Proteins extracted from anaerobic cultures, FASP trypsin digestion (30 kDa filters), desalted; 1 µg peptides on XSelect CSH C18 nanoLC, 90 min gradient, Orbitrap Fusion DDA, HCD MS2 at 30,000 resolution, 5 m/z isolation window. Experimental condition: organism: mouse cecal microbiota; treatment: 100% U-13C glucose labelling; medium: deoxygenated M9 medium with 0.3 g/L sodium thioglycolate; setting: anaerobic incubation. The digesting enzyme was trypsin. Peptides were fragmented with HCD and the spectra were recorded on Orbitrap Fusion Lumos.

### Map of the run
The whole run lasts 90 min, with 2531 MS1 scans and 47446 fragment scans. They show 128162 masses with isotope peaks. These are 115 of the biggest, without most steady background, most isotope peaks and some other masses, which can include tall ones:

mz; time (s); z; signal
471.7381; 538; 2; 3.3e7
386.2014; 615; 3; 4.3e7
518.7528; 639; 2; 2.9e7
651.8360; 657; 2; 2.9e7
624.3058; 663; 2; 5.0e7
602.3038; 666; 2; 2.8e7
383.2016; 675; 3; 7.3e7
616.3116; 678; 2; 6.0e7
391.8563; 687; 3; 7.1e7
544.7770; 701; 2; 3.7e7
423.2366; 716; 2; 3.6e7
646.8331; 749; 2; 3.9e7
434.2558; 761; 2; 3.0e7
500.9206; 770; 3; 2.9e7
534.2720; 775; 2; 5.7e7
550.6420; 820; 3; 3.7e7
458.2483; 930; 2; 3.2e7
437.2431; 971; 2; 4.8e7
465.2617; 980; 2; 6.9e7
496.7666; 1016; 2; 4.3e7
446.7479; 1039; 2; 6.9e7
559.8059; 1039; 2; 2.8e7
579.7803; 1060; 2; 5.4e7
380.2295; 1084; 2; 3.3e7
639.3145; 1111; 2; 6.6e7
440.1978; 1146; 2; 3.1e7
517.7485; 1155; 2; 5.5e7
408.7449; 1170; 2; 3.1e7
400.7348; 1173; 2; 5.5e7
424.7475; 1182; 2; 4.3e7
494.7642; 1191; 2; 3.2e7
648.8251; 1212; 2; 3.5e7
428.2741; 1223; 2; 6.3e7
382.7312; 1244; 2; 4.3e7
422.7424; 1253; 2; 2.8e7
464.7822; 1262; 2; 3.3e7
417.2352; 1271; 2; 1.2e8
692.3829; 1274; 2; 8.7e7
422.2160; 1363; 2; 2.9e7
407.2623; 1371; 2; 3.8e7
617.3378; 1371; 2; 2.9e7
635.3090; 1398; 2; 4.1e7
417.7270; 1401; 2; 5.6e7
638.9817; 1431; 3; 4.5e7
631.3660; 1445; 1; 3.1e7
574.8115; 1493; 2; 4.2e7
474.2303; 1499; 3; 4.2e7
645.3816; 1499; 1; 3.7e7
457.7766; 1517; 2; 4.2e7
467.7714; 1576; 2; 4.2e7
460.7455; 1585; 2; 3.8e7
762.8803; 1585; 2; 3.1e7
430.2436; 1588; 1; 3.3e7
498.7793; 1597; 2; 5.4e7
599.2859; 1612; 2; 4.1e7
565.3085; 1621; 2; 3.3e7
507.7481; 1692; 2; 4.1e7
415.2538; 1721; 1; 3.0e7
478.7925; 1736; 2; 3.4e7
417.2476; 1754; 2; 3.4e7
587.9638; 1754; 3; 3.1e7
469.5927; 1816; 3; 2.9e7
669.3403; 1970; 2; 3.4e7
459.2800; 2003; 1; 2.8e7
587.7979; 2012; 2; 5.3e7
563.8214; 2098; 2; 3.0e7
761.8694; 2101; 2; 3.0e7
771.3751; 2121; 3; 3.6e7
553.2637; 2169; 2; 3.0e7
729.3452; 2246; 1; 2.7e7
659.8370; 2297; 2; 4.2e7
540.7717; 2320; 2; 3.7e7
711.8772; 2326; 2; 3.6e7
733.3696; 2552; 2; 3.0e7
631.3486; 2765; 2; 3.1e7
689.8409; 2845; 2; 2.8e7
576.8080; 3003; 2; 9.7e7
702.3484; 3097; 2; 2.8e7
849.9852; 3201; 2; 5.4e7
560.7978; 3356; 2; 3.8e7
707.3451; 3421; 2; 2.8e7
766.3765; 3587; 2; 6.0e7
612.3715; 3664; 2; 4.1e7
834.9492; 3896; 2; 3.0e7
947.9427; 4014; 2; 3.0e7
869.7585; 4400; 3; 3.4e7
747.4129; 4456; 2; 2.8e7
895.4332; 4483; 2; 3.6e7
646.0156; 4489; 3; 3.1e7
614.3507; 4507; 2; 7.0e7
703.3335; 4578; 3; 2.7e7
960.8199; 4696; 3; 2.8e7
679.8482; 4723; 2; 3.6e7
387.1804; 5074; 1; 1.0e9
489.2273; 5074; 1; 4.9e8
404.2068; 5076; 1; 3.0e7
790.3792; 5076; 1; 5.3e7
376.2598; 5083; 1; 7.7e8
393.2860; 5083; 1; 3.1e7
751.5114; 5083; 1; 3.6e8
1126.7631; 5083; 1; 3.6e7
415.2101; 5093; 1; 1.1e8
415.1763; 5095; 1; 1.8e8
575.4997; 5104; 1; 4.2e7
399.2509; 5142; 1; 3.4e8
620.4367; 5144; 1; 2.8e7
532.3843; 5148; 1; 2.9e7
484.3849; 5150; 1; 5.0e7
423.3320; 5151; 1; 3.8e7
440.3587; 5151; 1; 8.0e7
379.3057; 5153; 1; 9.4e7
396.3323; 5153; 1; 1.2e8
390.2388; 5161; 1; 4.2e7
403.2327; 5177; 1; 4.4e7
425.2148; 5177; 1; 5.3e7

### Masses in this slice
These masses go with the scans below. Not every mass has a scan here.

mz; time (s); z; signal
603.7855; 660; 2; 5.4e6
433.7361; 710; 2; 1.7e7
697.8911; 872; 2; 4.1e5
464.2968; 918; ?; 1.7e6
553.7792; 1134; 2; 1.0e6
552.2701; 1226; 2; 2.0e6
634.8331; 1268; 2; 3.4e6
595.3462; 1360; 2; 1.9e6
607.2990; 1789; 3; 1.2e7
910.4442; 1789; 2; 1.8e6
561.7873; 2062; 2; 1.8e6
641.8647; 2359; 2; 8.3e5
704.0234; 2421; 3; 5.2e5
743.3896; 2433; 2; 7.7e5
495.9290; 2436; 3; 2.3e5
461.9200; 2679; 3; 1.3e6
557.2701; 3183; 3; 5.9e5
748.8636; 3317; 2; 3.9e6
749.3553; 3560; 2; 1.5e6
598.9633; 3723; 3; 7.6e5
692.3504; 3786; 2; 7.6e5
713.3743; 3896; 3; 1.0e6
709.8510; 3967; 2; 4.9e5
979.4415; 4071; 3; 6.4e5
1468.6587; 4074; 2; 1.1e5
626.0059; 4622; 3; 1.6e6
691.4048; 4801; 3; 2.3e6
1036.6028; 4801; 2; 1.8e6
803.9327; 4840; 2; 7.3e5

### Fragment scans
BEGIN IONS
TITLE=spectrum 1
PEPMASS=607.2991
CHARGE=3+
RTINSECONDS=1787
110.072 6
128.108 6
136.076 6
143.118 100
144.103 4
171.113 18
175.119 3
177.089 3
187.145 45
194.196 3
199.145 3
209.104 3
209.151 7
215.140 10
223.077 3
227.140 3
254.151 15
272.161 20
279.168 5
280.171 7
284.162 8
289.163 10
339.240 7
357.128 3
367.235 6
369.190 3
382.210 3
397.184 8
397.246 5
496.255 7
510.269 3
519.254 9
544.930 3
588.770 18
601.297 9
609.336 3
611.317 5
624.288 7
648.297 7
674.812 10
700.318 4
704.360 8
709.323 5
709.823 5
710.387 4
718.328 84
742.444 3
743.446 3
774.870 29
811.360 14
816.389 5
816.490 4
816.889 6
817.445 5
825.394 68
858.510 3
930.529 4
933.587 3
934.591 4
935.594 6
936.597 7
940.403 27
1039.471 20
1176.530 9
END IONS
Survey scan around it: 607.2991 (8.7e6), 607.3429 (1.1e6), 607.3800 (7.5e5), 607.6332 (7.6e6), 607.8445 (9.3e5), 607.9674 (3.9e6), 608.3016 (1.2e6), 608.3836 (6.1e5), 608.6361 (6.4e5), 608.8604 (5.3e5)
Fragment ions: y1 = 175.12; y2 = 289.16; y4 = 519.25; y5 = 648.30; y6 = 811.36; y7 = 940.40; y8 = 1039.47; y9 = 1176.53; y9^2+ = 588.77; y10^2+ = 624.29; y11^2+ = 674.81; y12^2+ = 718.33; y13^2+ = 774.87; y14^2+ = 825.39; b2 = 171.11; b3 = 272.16; y12-H2O^2+ = 709.32; y14-H2O^2+ = 816.39; b3-H2O = 254.15; b4-H2O = 367.24; b8-H2O^2+ = 382.21; a2 = 143.12; precursor-H2O^3+ = 601.30; int. IT-CO = 187.15; int. AH = 209.10; int. IT = 215.14; int. STAH = 397.18; immonium H = 110.07; immonium Y = 136.08; y12-H2O^2+ iso1 = 709.82; y14-H2O^2+ iso1 = 816.89
ID: GITISTAHVEYETENR
Estimated confidence: almost certain, 99%
Probable second peptide in the scan: SPVILGVSEGAGK [z=2] - b3 = 284.16; b4 = 397.25; y8 = 704.36; y9 = 817.45; y10 = 930.53

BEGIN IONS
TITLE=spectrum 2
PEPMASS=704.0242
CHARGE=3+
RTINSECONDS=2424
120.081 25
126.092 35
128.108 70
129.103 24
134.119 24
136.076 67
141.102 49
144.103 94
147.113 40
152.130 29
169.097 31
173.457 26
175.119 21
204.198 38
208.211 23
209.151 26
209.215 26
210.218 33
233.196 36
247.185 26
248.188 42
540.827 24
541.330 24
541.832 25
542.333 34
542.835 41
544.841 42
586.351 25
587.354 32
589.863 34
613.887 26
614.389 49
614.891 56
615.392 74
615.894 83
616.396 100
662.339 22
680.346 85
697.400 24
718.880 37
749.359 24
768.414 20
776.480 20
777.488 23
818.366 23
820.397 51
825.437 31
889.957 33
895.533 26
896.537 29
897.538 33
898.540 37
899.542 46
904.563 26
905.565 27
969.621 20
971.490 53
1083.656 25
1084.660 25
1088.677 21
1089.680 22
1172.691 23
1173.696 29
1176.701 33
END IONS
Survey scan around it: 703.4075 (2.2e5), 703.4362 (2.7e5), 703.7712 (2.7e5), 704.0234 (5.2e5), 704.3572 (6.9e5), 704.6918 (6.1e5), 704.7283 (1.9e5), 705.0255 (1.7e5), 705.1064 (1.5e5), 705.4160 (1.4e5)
Fragment ions: y1 = 147.11; y7 = 818.37; y12^2+ = 662.34; y13^2+ = 718.88; y14^2+ = 768.41; y15^2+ = 825.44; y16^2+ = 889.96; y17^2+ = 971.49; y18^3+ = 680.35; b2 = 169.10; y1-H2O = 129.10; a2 = 141.10; immonium Y = 136.08
ID: APYENVIVLGHVQDENGQK
Estimated confidence: highly likely, 90%

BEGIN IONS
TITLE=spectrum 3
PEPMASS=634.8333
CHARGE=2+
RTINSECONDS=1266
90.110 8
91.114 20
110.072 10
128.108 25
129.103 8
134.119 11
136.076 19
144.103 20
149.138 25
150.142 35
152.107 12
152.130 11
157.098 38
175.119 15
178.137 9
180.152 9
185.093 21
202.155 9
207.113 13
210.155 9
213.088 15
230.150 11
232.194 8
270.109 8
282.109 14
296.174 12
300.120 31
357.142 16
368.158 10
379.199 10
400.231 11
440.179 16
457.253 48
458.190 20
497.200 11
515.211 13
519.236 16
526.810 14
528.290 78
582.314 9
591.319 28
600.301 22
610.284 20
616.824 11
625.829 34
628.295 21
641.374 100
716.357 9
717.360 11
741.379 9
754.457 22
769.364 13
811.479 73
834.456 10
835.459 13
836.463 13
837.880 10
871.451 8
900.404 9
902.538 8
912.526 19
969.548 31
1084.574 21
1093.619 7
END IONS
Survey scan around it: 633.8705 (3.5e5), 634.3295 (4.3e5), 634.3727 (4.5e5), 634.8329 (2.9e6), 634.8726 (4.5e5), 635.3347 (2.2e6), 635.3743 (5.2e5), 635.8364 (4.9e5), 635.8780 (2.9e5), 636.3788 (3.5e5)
Fragment ions: y1 = 175.12; y4 = 400.23; y5 = 457.25; y6 = 528.29; y7 = 641.37; y8 = 754.46; y9 = 811.48; y10 = 912.53; y11 = 969.55; y12 = 1084.57; y13^2+ = 591.32; b2 = 185.09; b3 = 300.12; b4 = 357.14; b5 = 458.19; b6 = 515.21; b7 = 628.30; b8 = 741.38; y13-H2O^2+ = 582.31; b3-H2O = 282.11; b5-H2O = 440.18; b6-H2O = 497.20; b7-H2O = 610.28; a2 = 157.10; a7 = 600.30; precursor-H2O^2+ = 625.83; int. PD = 213.09; int. PDG = 270.11
ID: SPDGTGIIAGGPAR
Estimated confidence: almost certain, 99%

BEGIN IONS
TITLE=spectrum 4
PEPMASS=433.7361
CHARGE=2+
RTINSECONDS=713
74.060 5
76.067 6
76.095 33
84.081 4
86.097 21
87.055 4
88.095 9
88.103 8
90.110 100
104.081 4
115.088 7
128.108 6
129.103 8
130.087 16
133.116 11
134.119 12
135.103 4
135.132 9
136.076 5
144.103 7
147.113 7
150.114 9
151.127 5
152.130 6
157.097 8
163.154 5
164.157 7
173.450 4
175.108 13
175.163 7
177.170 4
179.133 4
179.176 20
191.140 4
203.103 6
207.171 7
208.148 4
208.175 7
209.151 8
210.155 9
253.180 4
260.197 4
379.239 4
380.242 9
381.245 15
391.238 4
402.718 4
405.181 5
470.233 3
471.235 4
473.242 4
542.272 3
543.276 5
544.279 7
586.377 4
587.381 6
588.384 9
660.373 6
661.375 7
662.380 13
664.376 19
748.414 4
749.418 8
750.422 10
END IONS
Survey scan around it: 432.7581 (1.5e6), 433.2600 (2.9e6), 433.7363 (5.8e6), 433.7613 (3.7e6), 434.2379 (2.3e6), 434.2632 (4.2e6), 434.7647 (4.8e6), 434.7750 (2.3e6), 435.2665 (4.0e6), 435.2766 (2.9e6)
Fragment ions: y1 = 147.11; y2 = 260.20; y3 = 391.24; y6 = 664.38; b2 = 203.10; y1-H2O = 129.10; y1-NH3 = 130.09; a1 = 74.06; a2 = 175.11; immonium K-NH3 = 84.08; immonium L/I = 86.10
ID: TTSSVMIK
Estimated confidence: highly likely, 95%

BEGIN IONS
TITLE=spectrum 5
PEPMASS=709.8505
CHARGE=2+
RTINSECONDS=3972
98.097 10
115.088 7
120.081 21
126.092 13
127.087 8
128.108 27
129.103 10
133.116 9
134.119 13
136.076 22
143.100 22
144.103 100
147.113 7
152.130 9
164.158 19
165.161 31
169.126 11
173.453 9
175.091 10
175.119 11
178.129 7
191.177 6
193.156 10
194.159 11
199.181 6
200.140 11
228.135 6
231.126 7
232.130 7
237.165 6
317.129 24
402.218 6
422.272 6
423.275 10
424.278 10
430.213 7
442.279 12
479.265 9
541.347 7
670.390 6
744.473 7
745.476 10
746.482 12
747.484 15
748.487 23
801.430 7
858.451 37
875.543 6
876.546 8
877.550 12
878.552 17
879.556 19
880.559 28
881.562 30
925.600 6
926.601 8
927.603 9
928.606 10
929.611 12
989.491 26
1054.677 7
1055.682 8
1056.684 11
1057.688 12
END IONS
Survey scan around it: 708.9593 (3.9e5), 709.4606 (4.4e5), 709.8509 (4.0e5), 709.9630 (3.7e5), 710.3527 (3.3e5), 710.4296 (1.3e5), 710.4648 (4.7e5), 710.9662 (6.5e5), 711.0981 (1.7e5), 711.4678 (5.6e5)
Fragment ions: y1 = 175.12; y4 = 442.28; y5 = 541.35; y6 = 670.39; y7 = 801.43; y8 = 858.45; y9 = 989.49; b3 = 317.13; b4 = 430.21; a2 = 175.09; a4 = 402.22
ID: AMNLMGMEVGPLR
Estimated confidence: almost certain, 99%

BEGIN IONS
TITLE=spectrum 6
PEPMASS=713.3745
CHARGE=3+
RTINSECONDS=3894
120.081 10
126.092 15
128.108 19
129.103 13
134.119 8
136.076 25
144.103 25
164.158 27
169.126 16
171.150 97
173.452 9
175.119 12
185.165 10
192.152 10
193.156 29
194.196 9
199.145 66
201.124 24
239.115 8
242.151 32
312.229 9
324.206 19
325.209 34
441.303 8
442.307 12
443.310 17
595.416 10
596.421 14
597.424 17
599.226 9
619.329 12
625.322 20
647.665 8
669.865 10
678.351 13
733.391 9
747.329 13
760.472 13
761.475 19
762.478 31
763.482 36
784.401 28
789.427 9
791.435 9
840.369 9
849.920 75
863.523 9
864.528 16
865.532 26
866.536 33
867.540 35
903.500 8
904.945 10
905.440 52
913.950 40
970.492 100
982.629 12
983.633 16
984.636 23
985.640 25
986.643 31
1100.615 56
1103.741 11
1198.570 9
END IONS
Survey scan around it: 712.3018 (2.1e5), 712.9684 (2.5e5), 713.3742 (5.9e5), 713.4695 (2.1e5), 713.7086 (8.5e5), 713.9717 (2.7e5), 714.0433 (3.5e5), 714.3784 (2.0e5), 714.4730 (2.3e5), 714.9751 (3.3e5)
Fragment ions: y1 = 175.12; y5 = 619.33; y7 = 789.43; y10 = 1100.62; y12^2+ = 669.87; y14^2+ = 784.40; y15^2+ = 849.92; y16^2+ = 913.95; y17^2+ = 970.49; b2 = 199.15; b3 = 312.23; y16-H2O^2+ = 904.95; y16-NH3^2+ = 905.44; a2 = 171.15; int. AVA = 242.15
ID: VVIQMNDTHPTLAVAELMR
Estimated confidence: almost certain, 99%

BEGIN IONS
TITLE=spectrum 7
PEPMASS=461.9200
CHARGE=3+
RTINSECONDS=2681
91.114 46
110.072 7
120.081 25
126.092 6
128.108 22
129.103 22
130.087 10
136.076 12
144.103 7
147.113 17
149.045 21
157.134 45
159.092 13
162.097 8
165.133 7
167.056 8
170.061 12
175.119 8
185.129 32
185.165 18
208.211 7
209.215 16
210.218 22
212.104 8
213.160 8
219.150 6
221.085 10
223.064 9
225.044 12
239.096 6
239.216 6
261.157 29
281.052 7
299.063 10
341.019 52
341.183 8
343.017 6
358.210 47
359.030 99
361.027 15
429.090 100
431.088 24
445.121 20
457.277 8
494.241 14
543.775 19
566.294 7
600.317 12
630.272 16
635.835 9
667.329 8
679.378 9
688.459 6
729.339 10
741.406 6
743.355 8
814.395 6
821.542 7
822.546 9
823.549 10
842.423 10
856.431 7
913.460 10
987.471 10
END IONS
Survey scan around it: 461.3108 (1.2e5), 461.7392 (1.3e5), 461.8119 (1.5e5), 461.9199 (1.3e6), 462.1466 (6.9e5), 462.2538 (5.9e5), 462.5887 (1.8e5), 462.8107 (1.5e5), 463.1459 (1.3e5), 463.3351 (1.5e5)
Fragment ions: y1 = 147.11; y2 = 261.16; y3 = 358.21; y4 = 457.28; y6 = 741.41; y7 = 856.43; y8 = 987.47; y8^2+ = 494.24; y9^2+ = 543.78; y10^2+ = 600.32; y11^2+ = 635.84; b2 = 185.13; y1-H2O = 129.10; y1-NH3 = 130.09; y3-NH3 = 341.18; a2 = 157.13; immonium H = 110.07; immonium F = 120.08
ID: IALVMDHFVPNK
Estimated confidence: almost certain, 99%

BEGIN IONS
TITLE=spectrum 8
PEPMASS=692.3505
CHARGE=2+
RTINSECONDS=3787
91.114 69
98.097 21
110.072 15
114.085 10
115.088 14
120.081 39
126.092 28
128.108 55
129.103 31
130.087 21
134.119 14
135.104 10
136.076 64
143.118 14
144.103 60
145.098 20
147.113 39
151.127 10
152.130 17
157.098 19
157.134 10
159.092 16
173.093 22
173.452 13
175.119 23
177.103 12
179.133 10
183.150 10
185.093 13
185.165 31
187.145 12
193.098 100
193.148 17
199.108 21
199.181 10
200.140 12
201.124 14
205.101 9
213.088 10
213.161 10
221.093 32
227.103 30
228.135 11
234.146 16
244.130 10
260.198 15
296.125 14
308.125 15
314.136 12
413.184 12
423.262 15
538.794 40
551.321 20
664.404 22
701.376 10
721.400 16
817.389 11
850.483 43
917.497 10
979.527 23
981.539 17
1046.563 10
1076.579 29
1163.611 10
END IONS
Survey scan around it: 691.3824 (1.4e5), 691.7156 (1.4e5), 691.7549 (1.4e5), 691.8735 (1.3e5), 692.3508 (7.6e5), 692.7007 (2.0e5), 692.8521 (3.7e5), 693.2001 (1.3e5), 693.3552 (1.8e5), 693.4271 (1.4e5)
Fragment ions: y1 = 147.11; y2 = 260.20; y3 = 423.26; y4 = 551.32; y5 = 664.40; y6 = 850.48; y7 = 979.53; y8 = 1076.58; y8^2+ = 538.79; y9 = 1163.61; b2 = 221.09; b3 = 308.13; y1-H2O = 129.10; y1-NH3 = 130.09; a2 = 193.10; int. SPE-H2O = 296.13; int. SPE = 314.14; int. PEW = 413.18; int. PEWIQY = 817.39; immonium Y = 136.08; immonium W = 159.09
ID: GYSPEWIQYIK
Estimated confidence: almost certain, 99%

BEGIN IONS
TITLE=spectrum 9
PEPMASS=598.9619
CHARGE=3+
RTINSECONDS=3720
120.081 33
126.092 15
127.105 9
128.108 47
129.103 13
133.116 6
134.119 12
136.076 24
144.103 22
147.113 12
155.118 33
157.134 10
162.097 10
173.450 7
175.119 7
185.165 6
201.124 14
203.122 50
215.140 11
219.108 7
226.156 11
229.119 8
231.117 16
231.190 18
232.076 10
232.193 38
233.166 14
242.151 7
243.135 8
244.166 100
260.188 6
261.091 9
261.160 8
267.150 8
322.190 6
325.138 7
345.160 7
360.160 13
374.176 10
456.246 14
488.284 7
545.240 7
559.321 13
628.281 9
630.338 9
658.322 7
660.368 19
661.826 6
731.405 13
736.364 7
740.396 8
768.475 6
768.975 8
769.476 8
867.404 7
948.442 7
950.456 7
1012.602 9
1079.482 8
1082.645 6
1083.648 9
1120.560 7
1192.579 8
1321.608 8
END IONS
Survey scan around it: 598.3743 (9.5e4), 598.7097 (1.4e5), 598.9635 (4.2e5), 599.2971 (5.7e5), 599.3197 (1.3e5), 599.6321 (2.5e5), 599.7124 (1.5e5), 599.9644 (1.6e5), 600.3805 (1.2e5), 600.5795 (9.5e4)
Fragment ions: y1 = 147.11; y2 = 244.17; y10 = 1120.56; y12^2+ = 661.83; b2 = 242.15; y1-H2O = 129.10; y2-H2O = 226.16; immonium F = 120.08
ID: QIETMAEDGTFDVLPK selected as M+1
Estimated confidence: more likely than not, 65%
Next best: something else, less likely, 35%

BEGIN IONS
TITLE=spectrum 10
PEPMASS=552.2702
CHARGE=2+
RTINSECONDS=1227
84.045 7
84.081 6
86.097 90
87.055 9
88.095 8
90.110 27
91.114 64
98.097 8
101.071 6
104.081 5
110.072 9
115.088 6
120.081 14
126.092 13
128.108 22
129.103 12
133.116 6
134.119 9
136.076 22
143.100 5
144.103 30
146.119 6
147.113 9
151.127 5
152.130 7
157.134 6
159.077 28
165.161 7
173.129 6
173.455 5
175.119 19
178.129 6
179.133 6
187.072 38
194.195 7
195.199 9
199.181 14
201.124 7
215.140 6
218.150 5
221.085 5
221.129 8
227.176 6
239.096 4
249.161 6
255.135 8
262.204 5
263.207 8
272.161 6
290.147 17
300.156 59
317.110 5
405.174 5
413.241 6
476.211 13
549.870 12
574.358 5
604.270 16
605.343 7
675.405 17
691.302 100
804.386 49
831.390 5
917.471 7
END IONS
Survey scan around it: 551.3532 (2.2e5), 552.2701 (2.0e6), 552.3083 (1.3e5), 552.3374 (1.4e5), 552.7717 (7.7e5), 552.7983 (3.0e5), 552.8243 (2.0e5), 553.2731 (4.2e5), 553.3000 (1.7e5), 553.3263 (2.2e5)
Fragment ions: y1 = 175.12; y2 = 290.15; y3 = 405.17; y4 = 476.21; y5 = 604.27; y6 = 691.30; y7 = 804.39; y8 = 917.47; b2 = 187.07; b3 = 300.16; b4 = 413.24; a2 = 159.08; a3 = 272.16; int. LS-CO = 173.13; int. LL-CO = 199.18; int. LS = 201.12; int. LL = 227.18; immonium Q-NH3 = 84.05; immonium L/I = 86.10; immonium Q = 101.07
ID: DALLSQADDR
Estimated confidence: almost certain, 99%

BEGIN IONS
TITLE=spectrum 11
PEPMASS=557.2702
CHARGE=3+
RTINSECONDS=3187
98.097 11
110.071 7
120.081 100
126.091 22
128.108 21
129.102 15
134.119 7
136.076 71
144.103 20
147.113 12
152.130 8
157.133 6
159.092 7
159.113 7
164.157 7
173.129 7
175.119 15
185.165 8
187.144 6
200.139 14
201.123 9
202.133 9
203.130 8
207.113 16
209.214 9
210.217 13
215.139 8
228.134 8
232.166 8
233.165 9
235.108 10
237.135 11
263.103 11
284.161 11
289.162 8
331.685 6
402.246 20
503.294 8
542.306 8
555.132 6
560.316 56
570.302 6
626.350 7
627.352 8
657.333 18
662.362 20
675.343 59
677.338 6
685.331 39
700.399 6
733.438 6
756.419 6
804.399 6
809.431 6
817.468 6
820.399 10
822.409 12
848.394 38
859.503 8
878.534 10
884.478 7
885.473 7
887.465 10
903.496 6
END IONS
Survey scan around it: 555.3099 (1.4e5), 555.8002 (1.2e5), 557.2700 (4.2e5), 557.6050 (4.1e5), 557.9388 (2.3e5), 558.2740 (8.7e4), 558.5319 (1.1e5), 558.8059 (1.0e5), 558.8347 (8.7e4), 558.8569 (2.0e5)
Fragment ions: y1 = 175.12; y2 = 289.16; y3 = 402.25; y4 = 503.29; y5 = 560.32; y6 = 675.34; y7 = 822.41; b2 = 237.14; b5 = 570.30; b6 = 685.33; b7 = 848.39; y5-H2O = 542.31; y6-H2O = 657.33; y7-H2O = 804.40; a7 = 820.40; int. TL-CO = 187.14; int. LN-CO = 200.14; int. TL = 215.14; int. LN = 228.13; int. FD-CO = 235.11; int. FD = 263.10; immonium H = 110.07; immonium F = 120.08; immonium Y = 136.08
ID: VHYGLDYFDGTLNR
Estimated confidence: about even, 60%
Next best: VHYGLDYFDASINR, less likely, 35%
More than one peptide fits the precursor and some of the fragments.

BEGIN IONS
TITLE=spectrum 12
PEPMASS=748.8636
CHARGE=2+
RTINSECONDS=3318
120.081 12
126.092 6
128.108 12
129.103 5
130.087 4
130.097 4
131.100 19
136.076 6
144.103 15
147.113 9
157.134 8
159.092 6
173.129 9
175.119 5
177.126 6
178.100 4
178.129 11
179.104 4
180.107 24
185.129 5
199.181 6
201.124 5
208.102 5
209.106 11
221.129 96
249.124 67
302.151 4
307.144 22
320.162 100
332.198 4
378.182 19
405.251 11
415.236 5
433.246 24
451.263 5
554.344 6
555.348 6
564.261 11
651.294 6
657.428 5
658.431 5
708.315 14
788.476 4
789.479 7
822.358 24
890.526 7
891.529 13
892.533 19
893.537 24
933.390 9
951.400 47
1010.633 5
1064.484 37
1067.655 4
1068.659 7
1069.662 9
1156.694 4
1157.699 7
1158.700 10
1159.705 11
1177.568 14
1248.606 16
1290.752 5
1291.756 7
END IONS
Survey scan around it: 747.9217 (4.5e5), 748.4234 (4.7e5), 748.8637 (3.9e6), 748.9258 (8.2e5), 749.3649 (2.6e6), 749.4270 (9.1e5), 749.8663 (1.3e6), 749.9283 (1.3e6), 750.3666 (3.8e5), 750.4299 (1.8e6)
Fragment ions: y1 = 147.11; y2 = 307.14; y3 = 378.18; y4 = 564.26; y5 = 651.29; y6 = 708.32; y7 = 822.36; y8 = 951.40; y9 = 1064.48; y10 = 1177.57; y11 = 1248.61; b2 = 249.12; b3 = 320.16; b4 = 433.25; y1-H2O = 129.10; y1-NH3 = 130.09; y8-H2O = 933.39; b3-H2O = 302.15; b4-H2O = 415.24; a2 = 221.13; a4 = 405.25; int. AL-CO = 157.13; int. AL = 185.13; int. FAL = 332.20; immonium F = 120.08; immonium W = 159.09
ID: TFALIENGSWAC[Carbamidomethyl]K
Estimated confidence: almost certain, 99%

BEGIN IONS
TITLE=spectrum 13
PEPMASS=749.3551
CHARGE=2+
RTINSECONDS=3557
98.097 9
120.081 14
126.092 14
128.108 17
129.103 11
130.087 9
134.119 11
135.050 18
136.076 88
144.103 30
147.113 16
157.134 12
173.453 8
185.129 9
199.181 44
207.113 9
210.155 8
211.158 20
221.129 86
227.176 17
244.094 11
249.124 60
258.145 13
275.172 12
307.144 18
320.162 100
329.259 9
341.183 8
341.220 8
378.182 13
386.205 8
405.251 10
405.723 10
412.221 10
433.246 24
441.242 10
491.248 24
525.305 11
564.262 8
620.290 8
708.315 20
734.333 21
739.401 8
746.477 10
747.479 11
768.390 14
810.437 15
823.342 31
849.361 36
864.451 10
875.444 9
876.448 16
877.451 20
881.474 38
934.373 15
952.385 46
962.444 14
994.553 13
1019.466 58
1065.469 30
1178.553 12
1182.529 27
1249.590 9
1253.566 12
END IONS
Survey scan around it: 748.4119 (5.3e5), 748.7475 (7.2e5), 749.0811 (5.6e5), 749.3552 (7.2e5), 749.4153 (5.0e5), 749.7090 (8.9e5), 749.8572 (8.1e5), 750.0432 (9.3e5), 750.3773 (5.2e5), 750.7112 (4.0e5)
Compared with scan 12, this peptide measures about 0.98 Da heavier. The peaks in common include that scan's b2, b3, b4, y1, y2, y3, y4 and y6. Shifted by that mass: scan 12's y7 to 823.34, y8 to 952.39, y9 to 1065.47, y10 to 1178.55, y11 to 1249.59.
Fragment ions: y1 = 147.11; y2 = 307.14; y3 = 378.18; y4 = 564.26; y6 = 708.32; y7 = 823.34; y8 = 952.39; y9 = 1065.47; y10 = 1178.55; y11 = 1249.59; b2 = 249.12; b3 = 320.16; b4 = 433.25; y1-H2O = 129.10; y1-NH3 = 130.09; y8-H2O = 934.37; a2 = 221.13; a4 = 405.25; immonium F = 120.08
ID: TFALIEN[Deamidated]GSWAC[Carbamidomethyl]K
Estimated confidence: almost certain, 99%

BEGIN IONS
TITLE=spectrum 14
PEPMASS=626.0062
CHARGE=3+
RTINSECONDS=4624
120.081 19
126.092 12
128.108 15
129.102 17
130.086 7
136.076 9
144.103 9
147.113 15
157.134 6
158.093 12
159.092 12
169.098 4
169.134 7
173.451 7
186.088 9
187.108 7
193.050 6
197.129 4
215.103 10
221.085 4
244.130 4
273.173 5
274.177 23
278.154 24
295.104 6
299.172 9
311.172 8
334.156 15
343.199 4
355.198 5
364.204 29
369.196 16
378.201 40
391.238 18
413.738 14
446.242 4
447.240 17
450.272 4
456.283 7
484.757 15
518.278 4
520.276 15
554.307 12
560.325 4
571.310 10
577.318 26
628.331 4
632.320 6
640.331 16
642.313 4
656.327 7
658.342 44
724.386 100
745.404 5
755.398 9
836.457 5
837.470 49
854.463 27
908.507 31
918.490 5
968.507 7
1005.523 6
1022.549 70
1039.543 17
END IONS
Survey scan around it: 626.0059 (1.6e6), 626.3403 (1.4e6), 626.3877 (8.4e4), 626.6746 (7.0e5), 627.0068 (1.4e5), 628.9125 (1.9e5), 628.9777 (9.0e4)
Fragment ions: y1 = 147.11; y2 = 278.15; y3 = 391.24; y4 = 577.32; y5 = 724.39; y6 = 837.47; y7 = 908.51; y8 = 1022.55; b2 = 215.10; b3 = 343.20; b4 = 456.28; b5 = 571.31; b6 = 658.34; b7 = 755.40; b7^2+ = 378.20; b8 = 854.46; b9 = 968.51; b9^2+ = 484.76; b10 = 1039.54; b10^2+ = 520.28; y1-H2O = 129.10; y1-NH3 = 130.09; y7-NH3^2+ = 446.24; y8-NH3 = 1005.52; b6-H2O = 640.33; b7-H2O^2+ = 369.20; b8-H2O = 836.46; a2 = 187.11; int. NA-CO = 158.09; int. PV-CO = 169.13; int. NA = 186.09; int. PV = 197.13; int. DK = 244.13; int. NAI = 299.17; int. PVN = 311.17; int. FW = 334.16; int. IFW = 447.24; int. AIFW = 518.28; int. IFWI = 560.33; immonium F = 120.08; immonium W = 159.09
ID: VDKIDSPVNAIFWIMK
Estimated confidence: almost certain, 99%

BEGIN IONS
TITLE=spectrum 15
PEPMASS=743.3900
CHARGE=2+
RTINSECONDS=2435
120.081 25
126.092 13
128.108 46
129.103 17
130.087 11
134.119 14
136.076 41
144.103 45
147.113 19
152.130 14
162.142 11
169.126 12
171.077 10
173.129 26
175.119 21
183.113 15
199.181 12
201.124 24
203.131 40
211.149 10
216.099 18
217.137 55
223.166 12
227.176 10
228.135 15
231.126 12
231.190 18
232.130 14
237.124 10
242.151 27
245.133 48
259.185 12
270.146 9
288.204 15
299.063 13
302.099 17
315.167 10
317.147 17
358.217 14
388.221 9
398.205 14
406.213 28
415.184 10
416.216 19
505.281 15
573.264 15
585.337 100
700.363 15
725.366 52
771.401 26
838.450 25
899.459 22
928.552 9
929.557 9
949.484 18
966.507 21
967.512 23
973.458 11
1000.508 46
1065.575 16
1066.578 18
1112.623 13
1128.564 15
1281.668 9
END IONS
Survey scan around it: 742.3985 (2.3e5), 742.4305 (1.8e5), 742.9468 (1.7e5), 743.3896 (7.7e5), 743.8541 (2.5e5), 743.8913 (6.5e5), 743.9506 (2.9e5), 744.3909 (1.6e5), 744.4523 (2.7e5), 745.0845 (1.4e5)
Fragment ions: y1 = 175.12; y2 = 288.20; y5 = 585.34; y6 = 700.36; y7 = 771.40; y8 = 899.46; y9 = 1000.51; y10 = 1128.56; b2 = 245.13; b3 = 358.22; a2 = 217.14
ID: MLLQTQADPAEIR
Estimated confidence: almost certain, 99%

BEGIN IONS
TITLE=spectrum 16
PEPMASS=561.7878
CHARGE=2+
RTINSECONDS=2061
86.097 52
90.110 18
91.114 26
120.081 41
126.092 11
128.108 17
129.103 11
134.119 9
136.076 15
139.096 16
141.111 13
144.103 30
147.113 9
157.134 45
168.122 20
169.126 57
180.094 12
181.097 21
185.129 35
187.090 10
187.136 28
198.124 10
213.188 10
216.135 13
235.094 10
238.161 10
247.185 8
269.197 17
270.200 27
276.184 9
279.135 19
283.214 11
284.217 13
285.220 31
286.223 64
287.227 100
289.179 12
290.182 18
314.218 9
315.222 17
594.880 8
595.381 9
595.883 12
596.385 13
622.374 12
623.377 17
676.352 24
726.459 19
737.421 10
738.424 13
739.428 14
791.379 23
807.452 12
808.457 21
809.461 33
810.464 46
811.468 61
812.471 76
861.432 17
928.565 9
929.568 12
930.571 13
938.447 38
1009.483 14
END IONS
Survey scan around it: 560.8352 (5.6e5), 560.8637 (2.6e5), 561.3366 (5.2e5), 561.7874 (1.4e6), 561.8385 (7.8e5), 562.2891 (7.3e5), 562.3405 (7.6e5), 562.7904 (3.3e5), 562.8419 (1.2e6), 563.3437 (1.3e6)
Fragment ions: y1 = 147.11; y6 = 676.35; y7 = 791.38; y8 = 938.45; y9 = 1009.48; b2 = 185.13; y1-H2O = 129.10; a2 = 157.13; immonium L/I = 86.10; immonium F = 120.08
ID: LAFDGTLEEK
Estimated confidence: almost certain, 99%

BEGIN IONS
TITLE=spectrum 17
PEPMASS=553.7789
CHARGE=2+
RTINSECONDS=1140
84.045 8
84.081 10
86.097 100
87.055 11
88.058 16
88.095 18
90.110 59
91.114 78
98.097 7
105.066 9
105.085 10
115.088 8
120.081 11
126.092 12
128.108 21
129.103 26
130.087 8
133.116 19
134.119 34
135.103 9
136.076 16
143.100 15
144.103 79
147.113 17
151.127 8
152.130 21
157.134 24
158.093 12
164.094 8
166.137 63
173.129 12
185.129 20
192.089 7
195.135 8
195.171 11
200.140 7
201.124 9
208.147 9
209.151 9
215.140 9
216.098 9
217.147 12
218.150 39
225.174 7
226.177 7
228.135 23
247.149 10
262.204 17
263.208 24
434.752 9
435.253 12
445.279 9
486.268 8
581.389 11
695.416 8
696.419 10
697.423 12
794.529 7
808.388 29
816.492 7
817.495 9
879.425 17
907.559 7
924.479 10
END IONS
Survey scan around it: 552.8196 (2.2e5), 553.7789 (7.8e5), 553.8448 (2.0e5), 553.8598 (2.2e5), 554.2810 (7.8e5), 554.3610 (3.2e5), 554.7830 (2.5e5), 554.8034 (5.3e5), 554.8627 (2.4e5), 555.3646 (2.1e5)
Fragment ions: y1 = 147.11; y2 = 218.15; y8 = 808.39; y9 = 879.43; b3 = 228.14; y1-H2O = 129.10; y1-NH3 = 130.09; y2-NH3 = 201.12; a2 = 87.06; a3 = 200.14; int. AGS = 216.10; immonium K-NH3 = 84.08; immonium L/I = 86.10
ID: GGLAGSTVMDAK
Estimated confidence: highly likely, 90%

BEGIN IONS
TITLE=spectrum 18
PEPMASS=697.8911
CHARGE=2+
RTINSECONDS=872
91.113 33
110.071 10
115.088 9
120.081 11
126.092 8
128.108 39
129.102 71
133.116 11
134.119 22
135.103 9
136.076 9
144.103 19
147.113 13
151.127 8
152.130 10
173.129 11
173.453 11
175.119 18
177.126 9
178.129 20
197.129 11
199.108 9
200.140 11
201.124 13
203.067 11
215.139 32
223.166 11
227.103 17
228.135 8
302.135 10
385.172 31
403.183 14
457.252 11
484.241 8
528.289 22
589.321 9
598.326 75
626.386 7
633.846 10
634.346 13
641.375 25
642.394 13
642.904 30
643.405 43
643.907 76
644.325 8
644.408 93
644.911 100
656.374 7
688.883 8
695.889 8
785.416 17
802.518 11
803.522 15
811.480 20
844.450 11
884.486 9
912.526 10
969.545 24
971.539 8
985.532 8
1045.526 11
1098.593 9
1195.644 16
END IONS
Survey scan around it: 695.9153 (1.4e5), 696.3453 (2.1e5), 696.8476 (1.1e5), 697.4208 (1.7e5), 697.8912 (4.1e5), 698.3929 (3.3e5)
Fragment ions: y1 = 175.12; y5 = 457.25; y6 = 528.29; y7 = 641.38; y9 = 811.48; y10 = 912.53; y11 = 969.55; y12 = 1098.59; y13 = 1195.64; y13^2+ = 598.33; y14^2+ = 633.85; b2 = 200.14; y13-H2O^2+ = 589.32; precursor-H2O^2+ = 688.88; int. PEGT = 385.17; y14^2+ iso1 = 634.35
ID: KAPEGTGIIAGGPAR
Estimated confidence: almost certain, 99%

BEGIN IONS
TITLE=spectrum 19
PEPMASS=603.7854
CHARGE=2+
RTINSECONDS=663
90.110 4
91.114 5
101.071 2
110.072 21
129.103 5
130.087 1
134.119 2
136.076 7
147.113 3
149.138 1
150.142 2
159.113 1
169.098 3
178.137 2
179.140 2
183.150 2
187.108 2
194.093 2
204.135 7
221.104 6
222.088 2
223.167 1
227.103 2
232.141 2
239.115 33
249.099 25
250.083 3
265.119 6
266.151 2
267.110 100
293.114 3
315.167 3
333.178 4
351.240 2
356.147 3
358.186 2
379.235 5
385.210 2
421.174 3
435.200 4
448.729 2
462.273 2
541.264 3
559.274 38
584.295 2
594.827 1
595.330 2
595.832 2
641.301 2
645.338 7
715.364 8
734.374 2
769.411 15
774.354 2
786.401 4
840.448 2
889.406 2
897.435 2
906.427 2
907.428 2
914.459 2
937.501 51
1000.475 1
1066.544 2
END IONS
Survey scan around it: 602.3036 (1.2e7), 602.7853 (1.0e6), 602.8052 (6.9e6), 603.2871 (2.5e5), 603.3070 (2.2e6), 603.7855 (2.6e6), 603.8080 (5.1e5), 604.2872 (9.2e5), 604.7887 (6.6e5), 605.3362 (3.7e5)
Fragment ions: y1 = 147.11; y6 = 715.36; y6^2+ = 358.19; y7 = 786.40; y8 = 914.46; b2 = 293.11; b3 = 421.17; y1-H2O = 129.10; y1-NH3 = 130.09; y8-NH3 = 897.44; y8-H2O^2+ = 448.73; a2 = 265.12; immonium Q = 101.07; immonium Y = 136.08
ID: YEQAPEDVQK
Estimated confidence: more likely than not, 70%
Next best: YEQAPDDVAAK, less likely, 20%
More than one peptide fits the precursor and some of the fragments.
Probable second peptide in the scan: HEPAPIPEEGK [z=2] - y2 = 204.14; b2 = 267.11; y3 = 333.18; b4 = 435.20; y5 = 559.27; b6 = 645.34; y7 = 769.41; y8 = 840.45; y9 = 937.50; b9 = 1000.48; y10 = 1066.54

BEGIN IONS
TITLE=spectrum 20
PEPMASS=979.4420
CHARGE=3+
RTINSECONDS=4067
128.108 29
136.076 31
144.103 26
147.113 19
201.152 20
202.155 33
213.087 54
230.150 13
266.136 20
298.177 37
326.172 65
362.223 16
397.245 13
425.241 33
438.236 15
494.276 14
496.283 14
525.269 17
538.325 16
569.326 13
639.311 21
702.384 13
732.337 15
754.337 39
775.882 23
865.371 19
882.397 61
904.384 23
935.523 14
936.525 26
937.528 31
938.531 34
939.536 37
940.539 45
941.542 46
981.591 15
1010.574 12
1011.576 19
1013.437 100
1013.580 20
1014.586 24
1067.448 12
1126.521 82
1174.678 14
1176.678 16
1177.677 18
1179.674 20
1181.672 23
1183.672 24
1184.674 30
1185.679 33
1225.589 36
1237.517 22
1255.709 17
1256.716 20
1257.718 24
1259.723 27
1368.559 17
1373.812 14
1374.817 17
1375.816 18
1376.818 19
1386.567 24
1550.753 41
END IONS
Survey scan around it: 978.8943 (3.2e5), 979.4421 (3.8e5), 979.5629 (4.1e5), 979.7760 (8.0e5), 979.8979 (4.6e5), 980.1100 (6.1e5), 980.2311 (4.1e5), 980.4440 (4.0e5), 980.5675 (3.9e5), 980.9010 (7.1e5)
Fragment ions: y1 = 147.11; y3 = 438.24; y4 = 525.27; y5 = 639.31; y6 = 754.34; y7 = 882.40; y8 = 1013.44; y9 = 1126.52; y10 = 1225.59; y13 = 1550.75; y13^2+ = 775.88; b7 = 732.34; b9 = 904.38; b10 = 1067.45; b13 = 1386.57; y7-NH3 = 865.37; b3-H2O = 298.18; b12-H2O = 1237.52; b13-H2O = 1368.56; int. PDI = 326.17; int. PDIV = 425.24; int. PDIVL = 538.33; immonium Y = 136.08
ID: LTTC[Carbamidomethyl]ANAGDYSTMPDIVLMQDNSYQK
Estimated confidence: almost certain, 99%

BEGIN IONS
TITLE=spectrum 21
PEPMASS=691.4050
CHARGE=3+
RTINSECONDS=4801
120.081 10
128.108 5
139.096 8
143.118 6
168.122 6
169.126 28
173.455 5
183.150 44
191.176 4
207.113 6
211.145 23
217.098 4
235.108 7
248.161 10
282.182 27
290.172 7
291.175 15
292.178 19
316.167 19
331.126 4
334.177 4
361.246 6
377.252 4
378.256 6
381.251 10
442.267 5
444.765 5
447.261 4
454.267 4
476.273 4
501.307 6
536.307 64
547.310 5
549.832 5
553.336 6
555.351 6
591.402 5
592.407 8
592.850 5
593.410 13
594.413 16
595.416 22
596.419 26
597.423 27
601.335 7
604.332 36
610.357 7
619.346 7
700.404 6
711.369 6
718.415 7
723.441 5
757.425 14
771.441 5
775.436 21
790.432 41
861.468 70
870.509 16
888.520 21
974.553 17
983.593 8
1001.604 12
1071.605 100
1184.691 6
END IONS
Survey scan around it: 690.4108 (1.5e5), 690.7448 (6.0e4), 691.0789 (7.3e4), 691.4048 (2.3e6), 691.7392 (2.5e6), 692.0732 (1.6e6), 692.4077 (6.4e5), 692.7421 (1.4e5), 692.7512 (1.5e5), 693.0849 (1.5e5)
Fragment ions: y2 = 248.16; y3 = 361.25; y4 = 476.27; y5 = 547.31; y6 = 604.33; y8 = 790.43; y9 = 861.47; y10 = 974.55; y11 = 1071.61; y11^2+ = 536.31; y12 = 1184.69; y12^2+ = 592.85; b2 = 235.11; b3 = 334.18; b4 = 447.26; b6 = 619.35; b7 = 718.42; b8 = 775.44; b9 = 888.52; b10 = 1001.60; b2-H2O = 217.10; b3-H2O = 316.17; b6-H2O = 601.34; b7-H2O = 700.40; b8-H2O = 757.43; b9-H2O = 870.51; b10-H2O = 983.59; a2 = 207.11; int. LP-CO = 183.15; int. LP = 211.15; int. PIA = 282.18; int. SGAD = 331.13; int. GLLP = 381.25; immonium F = 120.08
ID: FSVLTAVGLLPIAVSGADITK
Estimated confidence: almost certain, 99%

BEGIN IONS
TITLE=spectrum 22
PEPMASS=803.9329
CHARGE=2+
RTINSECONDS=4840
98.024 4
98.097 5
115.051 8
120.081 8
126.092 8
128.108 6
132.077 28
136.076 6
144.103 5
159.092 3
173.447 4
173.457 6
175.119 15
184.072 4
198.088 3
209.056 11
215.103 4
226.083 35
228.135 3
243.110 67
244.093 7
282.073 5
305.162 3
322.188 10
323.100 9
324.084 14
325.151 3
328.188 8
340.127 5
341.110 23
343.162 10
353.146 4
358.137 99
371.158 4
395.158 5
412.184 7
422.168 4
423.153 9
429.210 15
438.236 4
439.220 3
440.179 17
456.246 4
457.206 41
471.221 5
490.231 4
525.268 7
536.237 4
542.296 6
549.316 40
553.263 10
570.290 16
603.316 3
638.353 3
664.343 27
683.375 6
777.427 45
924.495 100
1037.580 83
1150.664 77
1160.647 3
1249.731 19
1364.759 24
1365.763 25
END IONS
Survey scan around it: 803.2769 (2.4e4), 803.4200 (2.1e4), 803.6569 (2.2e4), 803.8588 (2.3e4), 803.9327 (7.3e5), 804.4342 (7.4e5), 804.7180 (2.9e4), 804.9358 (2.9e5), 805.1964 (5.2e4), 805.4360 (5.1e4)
Fragment ions: y1 = 175.12; y2 = 322.19; y4 = 549.32; y5 = 664.34; y6 = 777.43; y7 = 924.50; y8 = 1037.58; y9 = 1150.66; y10 = 1249.73; y11 = 1364.76; b2 = 243.11; b3 = 358.14; b4 = 457.21; b5 = 570.29; b6 = 683.38; y2-NH3 = 305.16; b2-NH3 = 226.08; b3-H2O = 340.13; b3-NH3 = 341.11; b4-NH3 = 440.18; b5-NH3 = 553.26; a4 = 429.21; a5 = 542.30; int. DV = 215.10; int. NI = 228.14; int. QD = 244.09; int. DVL = 328.19; int. QDV = 343.16; int. QDVL = 456.25; int. FIDN = 490.23; immonium F = 120.08; y11 iso1 = 1365.76
ID: NQDVLLFIDNIFR
Estimated confidence: almost certain, 99%

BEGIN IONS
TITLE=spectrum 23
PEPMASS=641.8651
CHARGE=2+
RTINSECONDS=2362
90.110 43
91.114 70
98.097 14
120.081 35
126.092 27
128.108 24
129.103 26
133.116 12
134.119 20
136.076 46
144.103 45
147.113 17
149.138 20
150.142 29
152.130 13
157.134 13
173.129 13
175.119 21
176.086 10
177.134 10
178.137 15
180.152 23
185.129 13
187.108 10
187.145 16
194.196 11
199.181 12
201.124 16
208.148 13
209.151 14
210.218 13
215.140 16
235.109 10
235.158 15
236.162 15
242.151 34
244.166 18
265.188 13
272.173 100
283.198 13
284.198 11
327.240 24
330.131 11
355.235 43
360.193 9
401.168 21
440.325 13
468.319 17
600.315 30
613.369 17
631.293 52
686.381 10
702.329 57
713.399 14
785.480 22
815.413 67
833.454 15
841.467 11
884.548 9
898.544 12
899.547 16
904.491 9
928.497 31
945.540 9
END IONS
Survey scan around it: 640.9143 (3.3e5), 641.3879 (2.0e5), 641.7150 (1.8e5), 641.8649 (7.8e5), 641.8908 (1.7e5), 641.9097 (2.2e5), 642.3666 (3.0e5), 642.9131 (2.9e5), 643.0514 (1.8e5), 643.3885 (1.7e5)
Fragment ions: y1 = 175.12; y6 = 631.29; y7 = 702.33; y8 = 815.41; y9 = 928.50; b2 = 185.13; b3 = 242.15; b4 = 355.24; b5 = 468.32; a2 = 157.13; a4 = 327.24; a5 = 440.33; int. LGL = 284.20
ID: ALGLILAGGNNNR
Estimated confidence: highly likely, 90%
Next best: AIGIILAGGNNNR, less likely, 10%
I/L variants: identical fragment masses.

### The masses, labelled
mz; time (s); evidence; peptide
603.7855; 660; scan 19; YEQAPEDVQK (uncertain)
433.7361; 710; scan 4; TTSSVMIK
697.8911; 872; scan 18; KAPEGTGIIAGGPAR
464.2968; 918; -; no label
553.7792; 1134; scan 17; GGLAGSTVMDAK
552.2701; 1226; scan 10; DALLSQADDR
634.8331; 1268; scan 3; SPDGTGIIAGGPAR
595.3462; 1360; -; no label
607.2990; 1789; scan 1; GITISTAHVEYETENR
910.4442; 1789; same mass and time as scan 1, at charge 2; GITISTAHVEYETENR
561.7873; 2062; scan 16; LAFDGTLEEK
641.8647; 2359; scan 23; ALGLILAGGNNNR
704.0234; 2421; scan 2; APYENVIVLGHVQDENGQK
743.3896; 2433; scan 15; MLLQTQADPAEIR
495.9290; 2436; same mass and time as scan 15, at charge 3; MLLQTQADPAEIR
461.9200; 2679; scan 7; IALVMDHFVPNK
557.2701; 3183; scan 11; VHYGLDYFDGTLNR (uncertain)
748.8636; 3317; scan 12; TFALIENGSWAC[Carbamidomethyl]K
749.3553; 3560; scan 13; TFALIEN[Deamidated]GSWAC[Carbamidomethyl]K
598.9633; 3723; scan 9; QIETMAEDGTFDVLPK selected as M+1 (uncertain)
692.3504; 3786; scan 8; GYSPEWIQYIK
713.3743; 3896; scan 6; VVIQMNDTHPTLAVAELMR
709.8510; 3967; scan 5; AMNLMGMEVGPLR
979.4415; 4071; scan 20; LTTC[Carbamidomethyl]ANAGDYSTMPDIVLMQDNSYQK
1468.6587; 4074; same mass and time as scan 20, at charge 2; LTTC[Carbamidomethyl]ANAGDYSTMPDIVLMQDNSYQK
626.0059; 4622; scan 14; VDKIDSPVNAIFWIMK
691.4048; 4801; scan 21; FSVLTAVGLLPIAVSGADITK
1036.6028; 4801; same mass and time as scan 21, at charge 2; FSVLTAVGLLPIAVSGADITK
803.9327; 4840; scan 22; NQDVLLFIDNIFR